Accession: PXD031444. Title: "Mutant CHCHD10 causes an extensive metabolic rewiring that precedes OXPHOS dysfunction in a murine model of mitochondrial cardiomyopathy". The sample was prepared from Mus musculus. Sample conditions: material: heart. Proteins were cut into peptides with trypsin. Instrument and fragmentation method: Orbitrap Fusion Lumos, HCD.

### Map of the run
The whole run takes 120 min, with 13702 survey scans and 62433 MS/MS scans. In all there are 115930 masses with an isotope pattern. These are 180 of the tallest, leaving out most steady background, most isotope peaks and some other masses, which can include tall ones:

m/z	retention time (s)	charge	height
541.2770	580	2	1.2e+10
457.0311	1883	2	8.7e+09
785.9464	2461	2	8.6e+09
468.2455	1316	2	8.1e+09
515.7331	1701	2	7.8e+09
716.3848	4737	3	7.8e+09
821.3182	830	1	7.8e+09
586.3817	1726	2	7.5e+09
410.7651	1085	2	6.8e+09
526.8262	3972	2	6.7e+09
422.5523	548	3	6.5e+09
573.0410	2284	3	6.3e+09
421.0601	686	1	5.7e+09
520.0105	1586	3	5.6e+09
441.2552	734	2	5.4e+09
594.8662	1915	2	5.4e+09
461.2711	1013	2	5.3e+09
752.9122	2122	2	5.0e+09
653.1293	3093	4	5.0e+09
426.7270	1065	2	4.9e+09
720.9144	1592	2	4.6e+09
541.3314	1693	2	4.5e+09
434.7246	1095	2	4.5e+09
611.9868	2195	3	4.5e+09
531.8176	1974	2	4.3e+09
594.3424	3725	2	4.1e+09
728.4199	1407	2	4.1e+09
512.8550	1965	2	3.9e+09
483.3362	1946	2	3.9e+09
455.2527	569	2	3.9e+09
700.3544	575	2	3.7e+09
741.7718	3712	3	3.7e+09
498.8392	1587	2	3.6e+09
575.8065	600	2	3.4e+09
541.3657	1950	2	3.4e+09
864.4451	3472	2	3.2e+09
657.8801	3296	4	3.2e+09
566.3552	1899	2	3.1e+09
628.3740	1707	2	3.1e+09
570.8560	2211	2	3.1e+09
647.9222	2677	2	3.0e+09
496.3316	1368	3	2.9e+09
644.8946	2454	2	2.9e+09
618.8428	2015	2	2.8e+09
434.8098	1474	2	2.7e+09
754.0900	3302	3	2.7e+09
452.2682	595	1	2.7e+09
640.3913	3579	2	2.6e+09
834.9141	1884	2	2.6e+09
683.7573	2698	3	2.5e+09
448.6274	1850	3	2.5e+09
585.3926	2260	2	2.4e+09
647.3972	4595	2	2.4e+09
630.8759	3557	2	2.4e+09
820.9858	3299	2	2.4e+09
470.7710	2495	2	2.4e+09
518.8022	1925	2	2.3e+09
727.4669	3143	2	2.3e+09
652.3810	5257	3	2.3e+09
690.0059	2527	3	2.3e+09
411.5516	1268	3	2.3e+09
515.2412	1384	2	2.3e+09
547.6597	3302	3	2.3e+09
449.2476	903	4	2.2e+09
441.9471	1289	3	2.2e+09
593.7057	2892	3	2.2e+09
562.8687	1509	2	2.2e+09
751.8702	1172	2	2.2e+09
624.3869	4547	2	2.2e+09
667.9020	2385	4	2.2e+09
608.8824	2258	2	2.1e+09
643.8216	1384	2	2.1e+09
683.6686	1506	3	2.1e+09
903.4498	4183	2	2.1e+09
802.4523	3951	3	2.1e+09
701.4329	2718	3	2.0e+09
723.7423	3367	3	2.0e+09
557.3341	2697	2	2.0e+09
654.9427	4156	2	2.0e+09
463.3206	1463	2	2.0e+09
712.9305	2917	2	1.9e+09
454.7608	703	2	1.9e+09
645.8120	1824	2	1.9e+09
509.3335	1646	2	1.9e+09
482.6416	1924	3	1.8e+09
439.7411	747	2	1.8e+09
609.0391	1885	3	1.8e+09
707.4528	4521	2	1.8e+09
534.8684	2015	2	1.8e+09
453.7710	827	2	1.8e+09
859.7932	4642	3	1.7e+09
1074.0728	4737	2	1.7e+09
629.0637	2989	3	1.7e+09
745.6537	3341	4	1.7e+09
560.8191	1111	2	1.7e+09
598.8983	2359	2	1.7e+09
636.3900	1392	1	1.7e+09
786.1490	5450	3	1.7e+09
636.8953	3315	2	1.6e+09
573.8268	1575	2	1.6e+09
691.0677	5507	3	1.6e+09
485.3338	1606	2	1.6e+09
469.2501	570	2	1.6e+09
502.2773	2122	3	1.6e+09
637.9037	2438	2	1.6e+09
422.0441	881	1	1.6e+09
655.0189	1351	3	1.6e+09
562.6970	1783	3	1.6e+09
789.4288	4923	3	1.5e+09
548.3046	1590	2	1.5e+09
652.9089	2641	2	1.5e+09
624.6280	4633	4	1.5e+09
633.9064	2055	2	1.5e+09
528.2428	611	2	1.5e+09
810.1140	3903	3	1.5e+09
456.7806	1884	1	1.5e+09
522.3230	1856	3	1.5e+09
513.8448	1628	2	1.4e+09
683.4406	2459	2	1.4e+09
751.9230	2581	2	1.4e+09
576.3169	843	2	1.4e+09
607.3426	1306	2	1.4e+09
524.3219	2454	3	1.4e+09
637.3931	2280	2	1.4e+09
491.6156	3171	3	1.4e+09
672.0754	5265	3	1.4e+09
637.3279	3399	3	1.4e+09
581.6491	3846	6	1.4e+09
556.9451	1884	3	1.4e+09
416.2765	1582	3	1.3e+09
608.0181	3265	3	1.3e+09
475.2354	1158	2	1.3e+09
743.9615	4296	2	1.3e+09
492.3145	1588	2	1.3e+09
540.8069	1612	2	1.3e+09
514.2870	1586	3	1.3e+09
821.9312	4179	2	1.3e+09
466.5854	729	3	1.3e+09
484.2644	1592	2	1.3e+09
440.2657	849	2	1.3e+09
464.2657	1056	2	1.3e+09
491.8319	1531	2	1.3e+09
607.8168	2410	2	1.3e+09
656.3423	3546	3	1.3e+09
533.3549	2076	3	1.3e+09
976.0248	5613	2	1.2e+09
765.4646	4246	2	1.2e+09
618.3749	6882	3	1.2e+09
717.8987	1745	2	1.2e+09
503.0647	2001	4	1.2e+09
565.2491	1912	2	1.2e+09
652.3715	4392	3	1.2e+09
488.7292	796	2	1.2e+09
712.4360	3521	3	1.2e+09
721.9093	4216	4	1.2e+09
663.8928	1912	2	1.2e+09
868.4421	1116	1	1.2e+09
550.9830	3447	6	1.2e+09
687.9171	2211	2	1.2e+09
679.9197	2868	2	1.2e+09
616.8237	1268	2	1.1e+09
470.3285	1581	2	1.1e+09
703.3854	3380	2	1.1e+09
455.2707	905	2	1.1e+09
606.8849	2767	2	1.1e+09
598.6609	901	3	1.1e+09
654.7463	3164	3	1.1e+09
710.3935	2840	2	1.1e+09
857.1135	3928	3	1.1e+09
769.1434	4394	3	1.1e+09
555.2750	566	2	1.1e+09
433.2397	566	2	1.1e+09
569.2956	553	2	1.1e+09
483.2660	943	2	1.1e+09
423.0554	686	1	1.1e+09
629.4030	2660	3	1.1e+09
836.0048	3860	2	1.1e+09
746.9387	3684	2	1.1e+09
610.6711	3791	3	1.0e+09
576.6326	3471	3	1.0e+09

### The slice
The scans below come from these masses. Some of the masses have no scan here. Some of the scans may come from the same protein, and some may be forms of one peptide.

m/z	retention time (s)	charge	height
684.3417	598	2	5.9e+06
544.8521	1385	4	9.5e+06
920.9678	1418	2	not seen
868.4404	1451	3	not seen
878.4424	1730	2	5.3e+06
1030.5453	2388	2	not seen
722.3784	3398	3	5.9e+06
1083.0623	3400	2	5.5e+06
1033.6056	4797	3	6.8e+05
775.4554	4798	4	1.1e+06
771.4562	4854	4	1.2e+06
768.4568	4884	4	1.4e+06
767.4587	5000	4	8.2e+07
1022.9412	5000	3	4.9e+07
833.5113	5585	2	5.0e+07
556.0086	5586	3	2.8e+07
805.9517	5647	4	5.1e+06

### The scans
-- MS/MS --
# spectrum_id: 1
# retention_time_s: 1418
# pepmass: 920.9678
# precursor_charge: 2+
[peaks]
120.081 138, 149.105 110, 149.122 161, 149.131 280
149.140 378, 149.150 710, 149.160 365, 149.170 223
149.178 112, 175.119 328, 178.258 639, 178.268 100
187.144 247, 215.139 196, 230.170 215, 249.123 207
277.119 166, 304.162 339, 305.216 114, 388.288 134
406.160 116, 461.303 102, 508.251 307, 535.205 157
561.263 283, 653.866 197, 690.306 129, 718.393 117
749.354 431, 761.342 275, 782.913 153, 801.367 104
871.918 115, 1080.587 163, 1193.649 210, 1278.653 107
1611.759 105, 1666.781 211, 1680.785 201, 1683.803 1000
First choice: FEEEIK[TMTpro]AEQEER
Confidence in the match: 0.99
Source protein: EF-hand domain-containing protein D2 (Efhd2, Q9D8Y0)
Matched peaks:
* 120.081 = imm F
* 175.119 = y1
* 249.123 = a2
* 277.119 = b2
* 304.162 = y2
* 305.216 = cleaved tag
* 406.160 = b3
* 535.205 = b4
* 561.263 = y4
* 653.866 = y8^2
* 690.306 = y5
* 718.393 = y9^2
* 761.342 = y6
* 782.913 = y10^2
* 1080.587 = b6
* 1193.649 = y7

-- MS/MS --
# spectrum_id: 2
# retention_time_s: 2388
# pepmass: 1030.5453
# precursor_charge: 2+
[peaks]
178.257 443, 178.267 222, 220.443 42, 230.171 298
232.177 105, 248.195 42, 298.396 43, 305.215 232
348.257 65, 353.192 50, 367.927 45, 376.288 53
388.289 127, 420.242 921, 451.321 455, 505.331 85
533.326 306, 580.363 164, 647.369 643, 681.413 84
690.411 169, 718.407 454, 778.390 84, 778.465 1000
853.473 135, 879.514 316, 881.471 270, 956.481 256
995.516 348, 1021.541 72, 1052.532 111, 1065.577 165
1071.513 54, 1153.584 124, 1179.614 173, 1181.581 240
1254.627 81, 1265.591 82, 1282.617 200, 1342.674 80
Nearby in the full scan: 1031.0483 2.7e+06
First choice: [TMTpro]-DINAYNGETPTEK[TMTpro]
Confidence in the match: 0.99
Source protein: Peroxiredoxin-6 (Prdx6, O08709)
Matched peaks:
* 305.215 = cleaved tag
* 420.242 = b1
* 451.321 = y1
* 505.331 = a2
* 533.326 = b2
* 580.363 = y2
* 647.369 = b3
* 681.413 = y3
* 690.411 = a4
* 718.407 = b4
* 778.465 = y4
* 853.473 = a5
* 879.514 = y5
* 881.471 = b5
* 995.516 = b6
* 1021.541 = precursor-18^2
* 1052.532 = b7
* 1065.577 = y7
* 1153.584 = a8
* 1179.614 = y8
* 1181.581 = b8
* 1254.627 = a9
* 1265.591 = b9-17
* 1282.617 = b9
* 1342.674 = y9

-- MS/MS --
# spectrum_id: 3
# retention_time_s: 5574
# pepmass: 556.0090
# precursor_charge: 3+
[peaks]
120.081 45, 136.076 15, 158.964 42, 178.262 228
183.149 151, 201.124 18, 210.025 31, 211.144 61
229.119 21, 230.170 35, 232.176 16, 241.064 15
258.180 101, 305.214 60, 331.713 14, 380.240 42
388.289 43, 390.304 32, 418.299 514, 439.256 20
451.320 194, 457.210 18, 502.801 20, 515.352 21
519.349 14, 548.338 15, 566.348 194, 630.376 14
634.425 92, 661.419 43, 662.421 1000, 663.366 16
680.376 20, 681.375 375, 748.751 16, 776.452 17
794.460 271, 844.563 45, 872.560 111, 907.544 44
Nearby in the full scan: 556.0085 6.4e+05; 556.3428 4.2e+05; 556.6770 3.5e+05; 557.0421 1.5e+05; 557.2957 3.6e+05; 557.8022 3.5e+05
First choice: [TMTpro]-LPFPIIDDK[TMTpro]
Confidence in the match: 0.99
Source protein: Peroxiredoxin-6 (Prdx6, O08709)
Matched peaks:
* 120.081 = imm F
* 183.149 = internal-PI-28
* 201.124 = internal-ID-28
* 211.144 = internal-PI
* 229.119 = internal-ID
* 305.214 = cleaved tag
* 390.304 = a1
* 418.299 = b1
* 439.256 = internal-PIID
* 451.320 = y1
* 502.801 = y6^2
* 515.352 = b2
* 548.338 = y2-18
* 566.348 = y2
* 634.425 = a3
* 662.421 = b3
* 663.366 = y3-18
* 681.375 = y3
* 776.452 = y4-18
* 794.460 = y4
* 844.563 = a5
* 872.560 = b5
* 907.544 = y5

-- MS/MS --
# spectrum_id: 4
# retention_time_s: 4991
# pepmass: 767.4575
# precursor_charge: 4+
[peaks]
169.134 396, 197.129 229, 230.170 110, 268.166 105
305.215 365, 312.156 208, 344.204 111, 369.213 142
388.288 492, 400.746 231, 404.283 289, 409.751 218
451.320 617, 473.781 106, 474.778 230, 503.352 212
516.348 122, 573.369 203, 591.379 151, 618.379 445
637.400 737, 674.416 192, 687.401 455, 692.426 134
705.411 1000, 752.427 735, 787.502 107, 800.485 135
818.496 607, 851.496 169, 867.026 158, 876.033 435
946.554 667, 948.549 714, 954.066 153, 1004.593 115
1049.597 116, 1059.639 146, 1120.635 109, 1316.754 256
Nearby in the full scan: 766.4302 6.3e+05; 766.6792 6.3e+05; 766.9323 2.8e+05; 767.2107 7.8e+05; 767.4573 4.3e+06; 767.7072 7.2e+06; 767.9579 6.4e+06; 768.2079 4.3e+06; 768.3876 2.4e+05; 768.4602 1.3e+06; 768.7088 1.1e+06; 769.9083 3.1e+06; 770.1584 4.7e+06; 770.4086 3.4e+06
First choice: [TMTpro]-VVDSLQLTGTK[TMTpro]PVATPVDWK[TMTpro]
Confidence in the match: 0.99
Source protein: Peroxiredoxin-6 (Prdx6, O08709)
Matched peaks:
* 169.134 = internal-PV-28
* 197.129 = internal-PV
* 268.166 = internal-PVA
* 305.215 = cleaved tag
* 312.156 = internal-PVD
* 369.213 = internal-PVAT
* 404.283 = b1
* 451.320 = y1
* 474.778 = y5^2
* 503.352 = b2
* 573.369 = internal-GTK[TMTpro]-18
* 591.379 = internal-GTK[TMTpro]
* 618.379 = b3
* 637.400 = y2
* 687.401 = b4-18
* 692.426 = internal-TGTK[TMTpro]
* 705.411 = b4
* 752.427 = y3
* 800.485 = b5-18
* 818.496 = b5
* 851.496 = y4
* 867.026 = b11-18^2
* 876.033 = b11^2
* 946.554 = b6
* 948.549 = y5
* 954.066 = y12^2
* 1004.593 = y13^2
* 1049.597 = y6
* 1059.639 = b7
* 1120.635 = y7
* 1316.754 = y9

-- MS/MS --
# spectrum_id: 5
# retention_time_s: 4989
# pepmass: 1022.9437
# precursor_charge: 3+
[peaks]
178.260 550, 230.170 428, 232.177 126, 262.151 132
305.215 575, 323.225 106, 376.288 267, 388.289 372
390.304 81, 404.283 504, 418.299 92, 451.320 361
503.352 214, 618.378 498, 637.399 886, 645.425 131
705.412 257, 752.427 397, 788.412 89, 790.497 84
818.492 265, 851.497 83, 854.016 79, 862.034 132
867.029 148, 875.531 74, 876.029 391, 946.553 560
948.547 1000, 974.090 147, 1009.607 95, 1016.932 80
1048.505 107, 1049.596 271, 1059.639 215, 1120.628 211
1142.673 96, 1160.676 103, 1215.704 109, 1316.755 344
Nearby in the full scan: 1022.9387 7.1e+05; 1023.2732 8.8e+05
Same neutral mass as scan 4, in a different charge state and at about the same time. The peaks in common include that scan's y1, y2, y3, y4, y5, y6, y7 and y9.
First choice: [TMTpro]-VVDSLQLTGTK[TMTpro]PVATPVDWK[TMTpro]
Confidence in the match: 0.99
Source protein: Peroxiredoxin-6 (Prdx6, O08709)
Matched peaks:
* 305.215 = cleaved tag
* 376.288 = a1
* 404.283 = b1
* 451.320 = y1
* 503.352 = b2
* 618.378 = b3
* 637.399 = y2
* 705.412 = b4
* 752.427 = y3
* 790.497 = a5
* 818.492 = b5
* 851.497 = y4
* 867.029 = b11-18^2
* 876.029 = b11^2
* 946.553 = b6
* 948.547 = y5
* 974.090 = b13^2
* 1009.607 = b14^2
* 1016.932 = precursor-18^3
* 1049.596 = y6
* 1059.639 = b7
* 1120.628 = y7
* 1142.673 = b8-18
* 1160.676 = b8
* 1215.704 = b18^2
* 1316.755 = y9

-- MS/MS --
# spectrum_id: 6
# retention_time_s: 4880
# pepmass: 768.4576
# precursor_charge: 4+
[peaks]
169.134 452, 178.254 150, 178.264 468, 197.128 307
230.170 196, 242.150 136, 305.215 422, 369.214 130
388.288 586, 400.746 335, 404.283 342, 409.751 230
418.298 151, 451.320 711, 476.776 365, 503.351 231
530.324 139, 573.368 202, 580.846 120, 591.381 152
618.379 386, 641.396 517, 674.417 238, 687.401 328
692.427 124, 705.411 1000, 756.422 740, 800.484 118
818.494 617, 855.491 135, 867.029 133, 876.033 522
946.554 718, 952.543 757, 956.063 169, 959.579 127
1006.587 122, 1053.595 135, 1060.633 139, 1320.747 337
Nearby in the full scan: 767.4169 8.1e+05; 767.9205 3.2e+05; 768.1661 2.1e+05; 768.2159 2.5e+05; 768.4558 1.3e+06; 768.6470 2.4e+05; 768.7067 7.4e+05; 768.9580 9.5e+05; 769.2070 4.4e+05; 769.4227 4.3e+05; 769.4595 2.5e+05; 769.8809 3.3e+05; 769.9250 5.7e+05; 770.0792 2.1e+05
Compared with scan 5, the neutral mass is about 3.99 Da heavier. Recurring here: scan 5's b1, b2, b3, b4, b5, b6, b11^2 and y1. Moved by the same mass: that scan's y2 to 641.396, y3 to 756.422, y4 to 855.491, y5 to 952.543, y6 to 1053.595.
First choice: [TMTpro]-VVDSLQLTGTK[TMTpro]PVATPVDW[Trp->Kynurenin]K[TMTpro]
Confidence in the match: 0.90
Source protein: Peroxiredoxin-6 (Prdx6, O08709)
Matched peaks:
* 169.134 = internal-PV-28
* 197.128 = internal-PV
* 242.150 = internal-LQ
* 305.215 = cleaved tag
* 369.214 = internal-PVAT
* 404.283 = b1
* 451.320 = y1
* 476.776 = y5^2
* 503.351 = b2
* 573.368 = internal-GTK[TMTpro]-18
* 591.381 = internal-GTK[TMTpro]
* 618.379 = b3
* 641.396 = y2
* 687.401 = b4-18
* 692.427 = internal-TGTK[TMTpro]
* 705.411 = b4
* 756.422 = y3
* 800.484 = b5-18
* 818.494 = b5
* 855.491 = y4
* 867.029 = b11-18^2
* 876.033 = b11^2
* 946.554 = b6
* 952.543 = y5
* 956.063 = y12^2
* 1006.587 = y13^2
* 1053.595 = y6
* 1320.747 = y9

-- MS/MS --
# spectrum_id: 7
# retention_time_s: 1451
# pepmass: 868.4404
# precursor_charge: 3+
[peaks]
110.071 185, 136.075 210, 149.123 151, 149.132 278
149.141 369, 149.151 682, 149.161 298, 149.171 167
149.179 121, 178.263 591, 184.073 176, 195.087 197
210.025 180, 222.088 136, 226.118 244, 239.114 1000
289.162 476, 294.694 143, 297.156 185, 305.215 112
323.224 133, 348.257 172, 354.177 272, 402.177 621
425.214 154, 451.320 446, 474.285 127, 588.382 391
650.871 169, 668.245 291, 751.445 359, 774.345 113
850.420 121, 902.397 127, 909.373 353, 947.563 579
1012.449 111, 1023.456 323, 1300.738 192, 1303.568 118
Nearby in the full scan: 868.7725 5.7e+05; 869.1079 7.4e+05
First choice: THYPAQQGEYQPQQPVYHK[TMTpro]
Confidence in the match: 0.90
Source protein: BAG family molecular chaperone regulator 3 (Bag3, Q9JLV1)
Matched peaks:
* 110.071 = imm H
* 136.075 = imm Y
* 226.118 = internal-QP
* 239.114 = b2
* 294.694 = y2^2
* 297.156 = internal-PAQ
* 305.215 = cleaved tag
* 354.177 = internal-QPQ
* 402.177 = b3
* 425.214 = internal-PAQQ
* 451.320 = y1
* 474.285 = y5^2
* 588.382 = y2
* 650.871 = y8^2
* 751.445 = y3
* 947.563 = y5
* 1012.449 = b9
* 1300.738 = y8
* 1303.568 = b11

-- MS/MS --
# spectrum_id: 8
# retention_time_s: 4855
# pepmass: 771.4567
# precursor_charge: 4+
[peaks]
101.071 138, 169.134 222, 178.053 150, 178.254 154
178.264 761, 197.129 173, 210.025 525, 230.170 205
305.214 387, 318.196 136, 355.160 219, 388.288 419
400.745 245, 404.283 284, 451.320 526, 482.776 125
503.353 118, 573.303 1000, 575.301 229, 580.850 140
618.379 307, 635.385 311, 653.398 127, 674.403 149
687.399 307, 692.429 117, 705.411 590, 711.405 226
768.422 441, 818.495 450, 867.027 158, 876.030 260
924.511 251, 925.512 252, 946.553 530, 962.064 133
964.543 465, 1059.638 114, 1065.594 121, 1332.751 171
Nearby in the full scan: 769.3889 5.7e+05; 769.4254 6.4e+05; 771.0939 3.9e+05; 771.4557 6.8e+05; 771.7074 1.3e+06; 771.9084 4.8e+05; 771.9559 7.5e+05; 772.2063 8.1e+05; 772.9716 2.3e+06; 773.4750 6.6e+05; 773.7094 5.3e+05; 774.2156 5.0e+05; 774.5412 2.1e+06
Against scan 5, the neutral mass is about 15.99 Da heavier. The peaks in common include scan 5's b2, b3, b4, b5, b6, b7, b11^2 and y1. Shifted by that mass: scan 5's y2 to 653.398, y3 to 768.422, y5 to 964.543, y6 to 1065.594, y9 to 1332.751.
First choice: [TMTpro]-VVDSLQLTGTK[TMTpro]PVATPVDW[Oxidation]K[TMTpro]
Confidence in the match: 0.90
Source protein: Peroxiredoxin-6 (Prdx6, O08709)
Matched peaks:
* 101.071 = imm Q
* 169.134 = internal-PV-28
* 197.129 = internal-PV
* 305.214 = cleaved tag
* 404.283 = b1
* 451.320 = y1
* 482.776 = y5^2
* 503.353 = b2
* 618.379 = b3
* 635.385 = y2-18
* 653.398 = y2
* 687.399 = b4-18
* 692.429 = internal-TGTK[TMTpro]
* 705.411 = b4
* 768.422 = y3
* 818.495 = b5
* 867.027 = b11-18^2
* 876.030 = b11^2
* 946.553 = b6
* 962.064 = y12^2
* 964.543 = y5
* 1059.638 = b7
* 1065.594 = y6
* 1332.751 = y9

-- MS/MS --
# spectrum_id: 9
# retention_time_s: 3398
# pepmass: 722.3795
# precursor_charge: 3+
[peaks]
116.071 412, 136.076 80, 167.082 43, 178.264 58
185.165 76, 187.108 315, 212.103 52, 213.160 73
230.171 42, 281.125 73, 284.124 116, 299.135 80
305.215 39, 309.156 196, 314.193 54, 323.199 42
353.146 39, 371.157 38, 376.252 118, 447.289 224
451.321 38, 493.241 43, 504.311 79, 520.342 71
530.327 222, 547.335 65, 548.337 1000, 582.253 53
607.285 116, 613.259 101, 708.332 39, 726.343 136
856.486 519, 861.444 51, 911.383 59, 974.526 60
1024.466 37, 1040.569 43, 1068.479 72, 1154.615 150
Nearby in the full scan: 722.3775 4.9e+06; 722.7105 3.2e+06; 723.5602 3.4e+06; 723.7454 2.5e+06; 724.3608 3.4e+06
First choice: [TMTpro]-AATPPNPSNPADSAGNLVAP
Confidence in the match: 0.90
Source protein: BAG family molecular chaperone regulator 3 (Bag3, Q9JLV1)
Matched peaks:
* 116.071 = y1
* 185.165 = internal-LV-28
* 187.108 = y2
* 212.103 = internal-PN
* 213.160 = internal-LV
* 281.125 = internal-NPS-18
* 284.124 = internal-PAD
* 299.135 = internal-NPS
* 305.215 = cleaved tag
* 309.156 = internal-PPN
* 371.157 = internal-PADS
* 376.252 = b1
* 447.289 = b2
* 493.241 = internal-PPNPS
* 520.342 = a3
* 530.327 = b3-18
* 548.337 = b3
* 582.253 = internal-PSNPAD
* 607.285 = internal-PPNPSN
* 856.486 = b6
* 1040.569 = b8
* 1154.615 = b9

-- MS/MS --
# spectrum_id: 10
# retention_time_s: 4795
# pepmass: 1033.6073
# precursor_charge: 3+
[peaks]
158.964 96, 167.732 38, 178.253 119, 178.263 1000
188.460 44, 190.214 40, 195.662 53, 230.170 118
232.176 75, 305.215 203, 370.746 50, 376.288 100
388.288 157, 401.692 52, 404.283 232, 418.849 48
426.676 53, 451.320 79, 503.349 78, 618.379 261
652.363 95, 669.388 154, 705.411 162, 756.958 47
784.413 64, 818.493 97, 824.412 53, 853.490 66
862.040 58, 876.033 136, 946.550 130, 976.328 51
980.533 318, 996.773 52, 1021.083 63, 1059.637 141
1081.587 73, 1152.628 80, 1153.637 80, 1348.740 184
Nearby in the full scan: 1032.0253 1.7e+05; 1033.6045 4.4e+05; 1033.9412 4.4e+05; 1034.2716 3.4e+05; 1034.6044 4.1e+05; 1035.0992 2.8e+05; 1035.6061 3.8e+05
Against scan 5, this peptide measures about 31.99 Da heavier. Shared peaks include scan 5's b2, b3, b4, b5, b6, b7, b11^2 and y1. Shifted by that mass: scan 5's y2 to 669.388, y3 to 784.413, y5 to 980.533, y6 to 1081.587, y7 to 1152.628.
First choice: [TMTpro]-VVDSLQLTGTK[TMTpro]PVATPVDW[Dioxidation]K[TMTpro]
Confidence in the match: 0.90
Source protein: Peroxiredoxin-6 (Prdx6, O08709)
Matched peaks:
* 305.215 = cleaved tag
* 376.288 = a1
* 404.283 = b1
* 451.320 = y1
* 503.349 = b2
* 618.379 = b3
* 652.363 = y2-17
* 669.388 = y2
* 705.411 = b4
* 784.413 = y3
* 818.493 = b5
* 876.033 = b11^2
* 946.550 = b6
* 980.533 = y5
* 1059.637 = b7
* 1081.587 = y6
* 1152.628 = y7
* 1153.637 = y7 isotope
* 1348.740 = y9

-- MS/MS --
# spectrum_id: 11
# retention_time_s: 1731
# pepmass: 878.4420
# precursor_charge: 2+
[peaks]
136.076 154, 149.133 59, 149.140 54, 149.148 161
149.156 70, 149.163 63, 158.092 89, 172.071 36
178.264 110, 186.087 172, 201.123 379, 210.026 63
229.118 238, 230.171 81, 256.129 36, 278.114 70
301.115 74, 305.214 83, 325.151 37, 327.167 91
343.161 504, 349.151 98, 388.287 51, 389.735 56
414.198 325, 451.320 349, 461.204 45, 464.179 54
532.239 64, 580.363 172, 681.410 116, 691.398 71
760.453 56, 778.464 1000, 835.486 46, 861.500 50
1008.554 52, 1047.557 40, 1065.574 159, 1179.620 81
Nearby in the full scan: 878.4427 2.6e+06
Against scan 2, the neutral mass is about 304.21 Da lighter. Recurring here: that scan's y1, y2, y3, y4, y7 and y8. Shifted by that mass: scan 2's b2 to 229.118, b3 to 343.161, b4 to 414.198.
First choice: DINAYNGETPTEK[TMTpro]
Confidence in the match: 0.99
Source protein: Peroxiredoxin-6 (Prdx6, O08709)
Matched peaks:
* 136.076 = imm Y
* 158.092 = internal-NA-28
* 172.071 = internal-NG
* 186.087 = internal-NA
* 201.123 = a2
* 229.118 = b2
* 278.114 = internal-YN
* 301.115 = internal-NGE
* 305.214 = cleaved tag
* 325.151 = b3-18
* 343.161 = b3
* 349.151 = internal-NAY
* 414.198 = b4
* 451.320 = y1
* 464.179 = internal-YNGE
* 580.363 = y2
* 681.410 = y3
* 760.453 = y4-18
* 778.464 = y4
* 861.500 = y5-18
* 1008.554 = y6
* 1047.557 = y7-18
* 1065.574 = y7
* 1179.620 = y8

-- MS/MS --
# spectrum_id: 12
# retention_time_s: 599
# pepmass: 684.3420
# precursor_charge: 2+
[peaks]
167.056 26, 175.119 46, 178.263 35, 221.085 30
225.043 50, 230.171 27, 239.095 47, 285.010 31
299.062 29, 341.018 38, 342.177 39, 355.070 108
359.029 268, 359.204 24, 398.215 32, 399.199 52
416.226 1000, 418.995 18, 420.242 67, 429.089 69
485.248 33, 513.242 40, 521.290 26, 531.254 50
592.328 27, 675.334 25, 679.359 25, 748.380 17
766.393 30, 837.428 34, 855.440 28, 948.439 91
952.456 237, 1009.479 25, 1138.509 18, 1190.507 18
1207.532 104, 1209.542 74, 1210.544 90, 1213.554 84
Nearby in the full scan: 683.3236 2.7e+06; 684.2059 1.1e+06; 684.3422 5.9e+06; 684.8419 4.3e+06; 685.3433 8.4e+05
First choice: [TMTpro]-DTASSAN[Deamidated]GPSR
Confidence in the match: 0.99
Source protein: BAG family molecular chaperone regulator 3 (Bag3, Q9JLV1)
Matched peaks:
* 175.119 = y1
* 342.177 = y3-17
* 359.204 = y3
* 398.215 = y4-18
* 399.199 = y4-17
* 416.226 = y4
* 420.242 = b1
* 513.242 = y5-18
* 521.290 = b2
* 531.254 = y5
* 592.328 = b3
* 675.334 = precursor-18^2
* 679.359 = b4
* 748.380 = b5-18
* 766.393 = b5
* 837.428 = b6
* 948.439 = y10
* 952.456 = b7
* 1009.479 = b8

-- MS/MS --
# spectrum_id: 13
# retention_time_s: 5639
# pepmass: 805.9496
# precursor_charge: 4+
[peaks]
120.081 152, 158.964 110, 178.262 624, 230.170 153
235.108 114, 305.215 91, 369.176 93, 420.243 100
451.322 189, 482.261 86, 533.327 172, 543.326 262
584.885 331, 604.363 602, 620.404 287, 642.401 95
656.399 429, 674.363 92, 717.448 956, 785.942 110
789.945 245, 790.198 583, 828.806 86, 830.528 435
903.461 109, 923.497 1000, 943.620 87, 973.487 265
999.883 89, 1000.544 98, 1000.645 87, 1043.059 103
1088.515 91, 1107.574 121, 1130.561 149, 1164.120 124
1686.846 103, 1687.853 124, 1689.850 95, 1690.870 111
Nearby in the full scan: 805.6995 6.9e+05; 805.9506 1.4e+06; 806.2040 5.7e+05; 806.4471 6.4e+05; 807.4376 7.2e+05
First choice: [TMTpro]-DLAILLGM[Oxidation]LDPVEK[TMTpro]DANNMPVTAR
Confidence in the match: 0.99
Source protein: a variant or close relative of Peroxiredoxin-6 (Prdx6, O08709)
Matched peaks:
* 305.215 = cleaved tag
* 420.243 = b1
* 533.327 = b2
* 543.326 = y5
* 604.363 = b3
* 674.363 = y6
* 717.448 = b4
* 789.945 = precursor-64^4
* 790.198 = precursor-64^4 isotope
* 830.528 = b5
* 923.497 = y14^2
* 943.620 = b6
* 973.487 = y9
* 1000.645 = b7
* 1088.515 = y10
* 1130.561 = y18-18^2

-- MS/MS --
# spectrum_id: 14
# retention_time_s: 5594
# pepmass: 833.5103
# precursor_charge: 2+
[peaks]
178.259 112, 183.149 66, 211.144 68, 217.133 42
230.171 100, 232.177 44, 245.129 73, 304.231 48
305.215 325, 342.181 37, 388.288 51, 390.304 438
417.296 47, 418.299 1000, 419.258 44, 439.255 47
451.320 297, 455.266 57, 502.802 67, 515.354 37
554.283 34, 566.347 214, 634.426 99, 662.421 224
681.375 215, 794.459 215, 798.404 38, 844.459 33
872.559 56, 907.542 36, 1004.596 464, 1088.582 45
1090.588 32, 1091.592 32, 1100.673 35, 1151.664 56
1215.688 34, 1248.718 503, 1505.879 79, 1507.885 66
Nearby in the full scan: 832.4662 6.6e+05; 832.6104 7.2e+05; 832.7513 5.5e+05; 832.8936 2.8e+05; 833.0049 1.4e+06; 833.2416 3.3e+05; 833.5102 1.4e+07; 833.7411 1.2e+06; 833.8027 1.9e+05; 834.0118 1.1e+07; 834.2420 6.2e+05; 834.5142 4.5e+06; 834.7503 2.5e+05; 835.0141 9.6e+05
Same neutral mass as scan 3, in a different charge state and at about the same time. The peaks in common include scan 3's b3, b5, y1, y2, y3, y4, y5 and y6^2.
First choice: [TMTpro]-LPFPIIDDK[TMTpro]
Confidence in the match: 0.99
Source protein: Peroxiredoxin-6 (Prdx6, O08709)
Matched peaks:
* 183.149 = internal-PI-28
* 211.144 = internal-PI
* 217.133 = internal-PF-28
* 245.129 = internal-PF
* 305.215 = cleaved tag
* 342.181 = internal-PFP
* 390.304 = a1
* 418.299 = b1
* 439.255 = internal-PIID
* 451.320 = y1
* 455.266 = internal-PFPI
* 502.802 = y6^2
* 515.354 = b2
* 554.283 = internal-PIIDD
* 566.347 = y2
* 634.426 = a3
* 662.421 = b3
* 681.375 = y3
* 794.459 = y4
* 872.559 = b5
* 907.542 = y5
* 1004.596 = y6
* 1100.673 = b7
* 1151.664 = y7
* 1215.688 = b8
* 1248.718 = y8

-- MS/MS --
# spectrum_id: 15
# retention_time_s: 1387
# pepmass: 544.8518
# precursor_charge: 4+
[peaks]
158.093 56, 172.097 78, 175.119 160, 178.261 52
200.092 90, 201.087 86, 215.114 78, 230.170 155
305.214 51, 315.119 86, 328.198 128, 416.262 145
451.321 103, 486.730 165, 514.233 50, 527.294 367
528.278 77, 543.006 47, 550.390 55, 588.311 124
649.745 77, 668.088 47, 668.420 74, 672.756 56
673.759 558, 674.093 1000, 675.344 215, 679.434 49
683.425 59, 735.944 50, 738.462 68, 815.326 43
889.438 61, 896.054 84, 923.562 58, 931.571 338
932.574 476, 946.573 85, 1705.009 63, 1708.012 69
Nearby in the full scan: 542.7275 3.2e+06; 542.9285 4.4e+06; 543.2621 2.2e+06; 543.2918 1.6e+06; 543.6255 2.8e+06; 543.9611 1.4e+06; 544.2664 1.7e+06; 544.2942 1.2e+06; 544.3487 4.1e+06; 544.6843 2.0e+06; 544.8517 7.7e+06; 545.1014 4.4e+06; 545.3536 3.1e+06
First choice: [TMTpro]-K[TMTpro]K[TMTpro]QAEEVK[TMTpro]
Confidence in the match: 0.90
Source protein: EF-hand domain-containing protein D2 (Efhd2, Q9D8Y0)
Matched peaks:
* 305.214 = cleaved tag
* 451.321 = y1
* 543.006 = b6^3
* 550.390 = y2
* 679.434 = y3

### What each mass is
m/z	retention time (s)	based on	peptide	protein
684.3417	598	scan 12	[TMTpro]-DTASSAN[Deamidated]GPSR	Bag3
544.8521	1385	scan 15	[TMTpro]-K[TMTpro]K[TMTpro]QAEEVK[TMTpro]	Efhd2
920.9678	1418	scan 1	FEEEIK[TMTpro]AEQEER	Efhd2
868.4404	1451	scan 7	THYPAQQGEYQPQQPVYHK[TMTpro]	Bag3
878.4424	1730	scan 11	DINAYNGETPTEK[TMTpro]	Prdx6
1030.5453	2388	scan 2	[TMTpro]-DINAYNGETPTEK[TMTpro]	Prdx6
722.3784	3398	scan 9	[TMTpro]-AATPPNPSNPADSAGNLVAP	Bag3
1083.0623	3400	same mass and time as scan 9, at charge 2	[TMTpro]-AATPPNPSNPADSAGNLVAP	Bag3
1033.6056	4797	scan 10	[TMTpro]-VVDSLQLTGTK[TMTpro]PVATPVDW[Dioxidation]K[TMTpro]	Prdx6
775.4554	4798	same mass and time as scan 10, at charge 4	[TMTpro]-VVDSLQLTGTK[TMTpro]PVATPVDW[Dioxidation]K[TMTpro]	Prdx6
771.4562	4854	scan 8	[TMTpro]-VVDSLQLTGTK[TMTpro]PVATPVDW[Oxidation]K[TMTpro]	Prdx6
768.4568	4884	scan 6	[TMTpro]-VVDSLQLTGTK[TMTpro]PVATPVDW[Trp->Kynurenin]K[TMTpro]	Prdx6
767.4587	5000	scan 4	[TMTpro]-VVDSLQLTGTK[TMTpro]PVATPVDWK[TMTpro]	Prdx6
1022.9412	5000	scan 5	[TMTpro]-VVDSLQLTGTK[TMTpro]PVATPVDWK[TMTpro]	Prdx6
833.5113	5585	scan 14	[TMTpro]-LPFPIIDDK[TMTpro]	Prdx6
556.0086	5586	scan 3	[TMTpro]-LPFPIIDDK[TMTpro]	Prdx6
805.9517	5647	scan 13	[TMTpro]-DLAILLGM[Oxidation]LDPVEK[TMTpro]DANNMPVTAR	a variant or close relative of Prdx6

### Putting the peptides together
- Scans 1 and 15: 2 peptides of EF-hand domain-containing protein D2 (Efhd2, Q9D8Y0). These scans cover residues 207-226 of its 240 residues.
- Scans 2, 3, 4, 5, 6, 8, 10, 11, 13 and 14: 4 peptides of Peroxiredoxin-6 (Prdx6, O08709) or of its close relatives.
- Scans 7, 9 and 12: 3 peptides of BAG family molecular chaperone regulator 3 (Bag3, Q9JLV1). These scans cover residues 63-73, 237-255 and 558-577 of its 577 residues.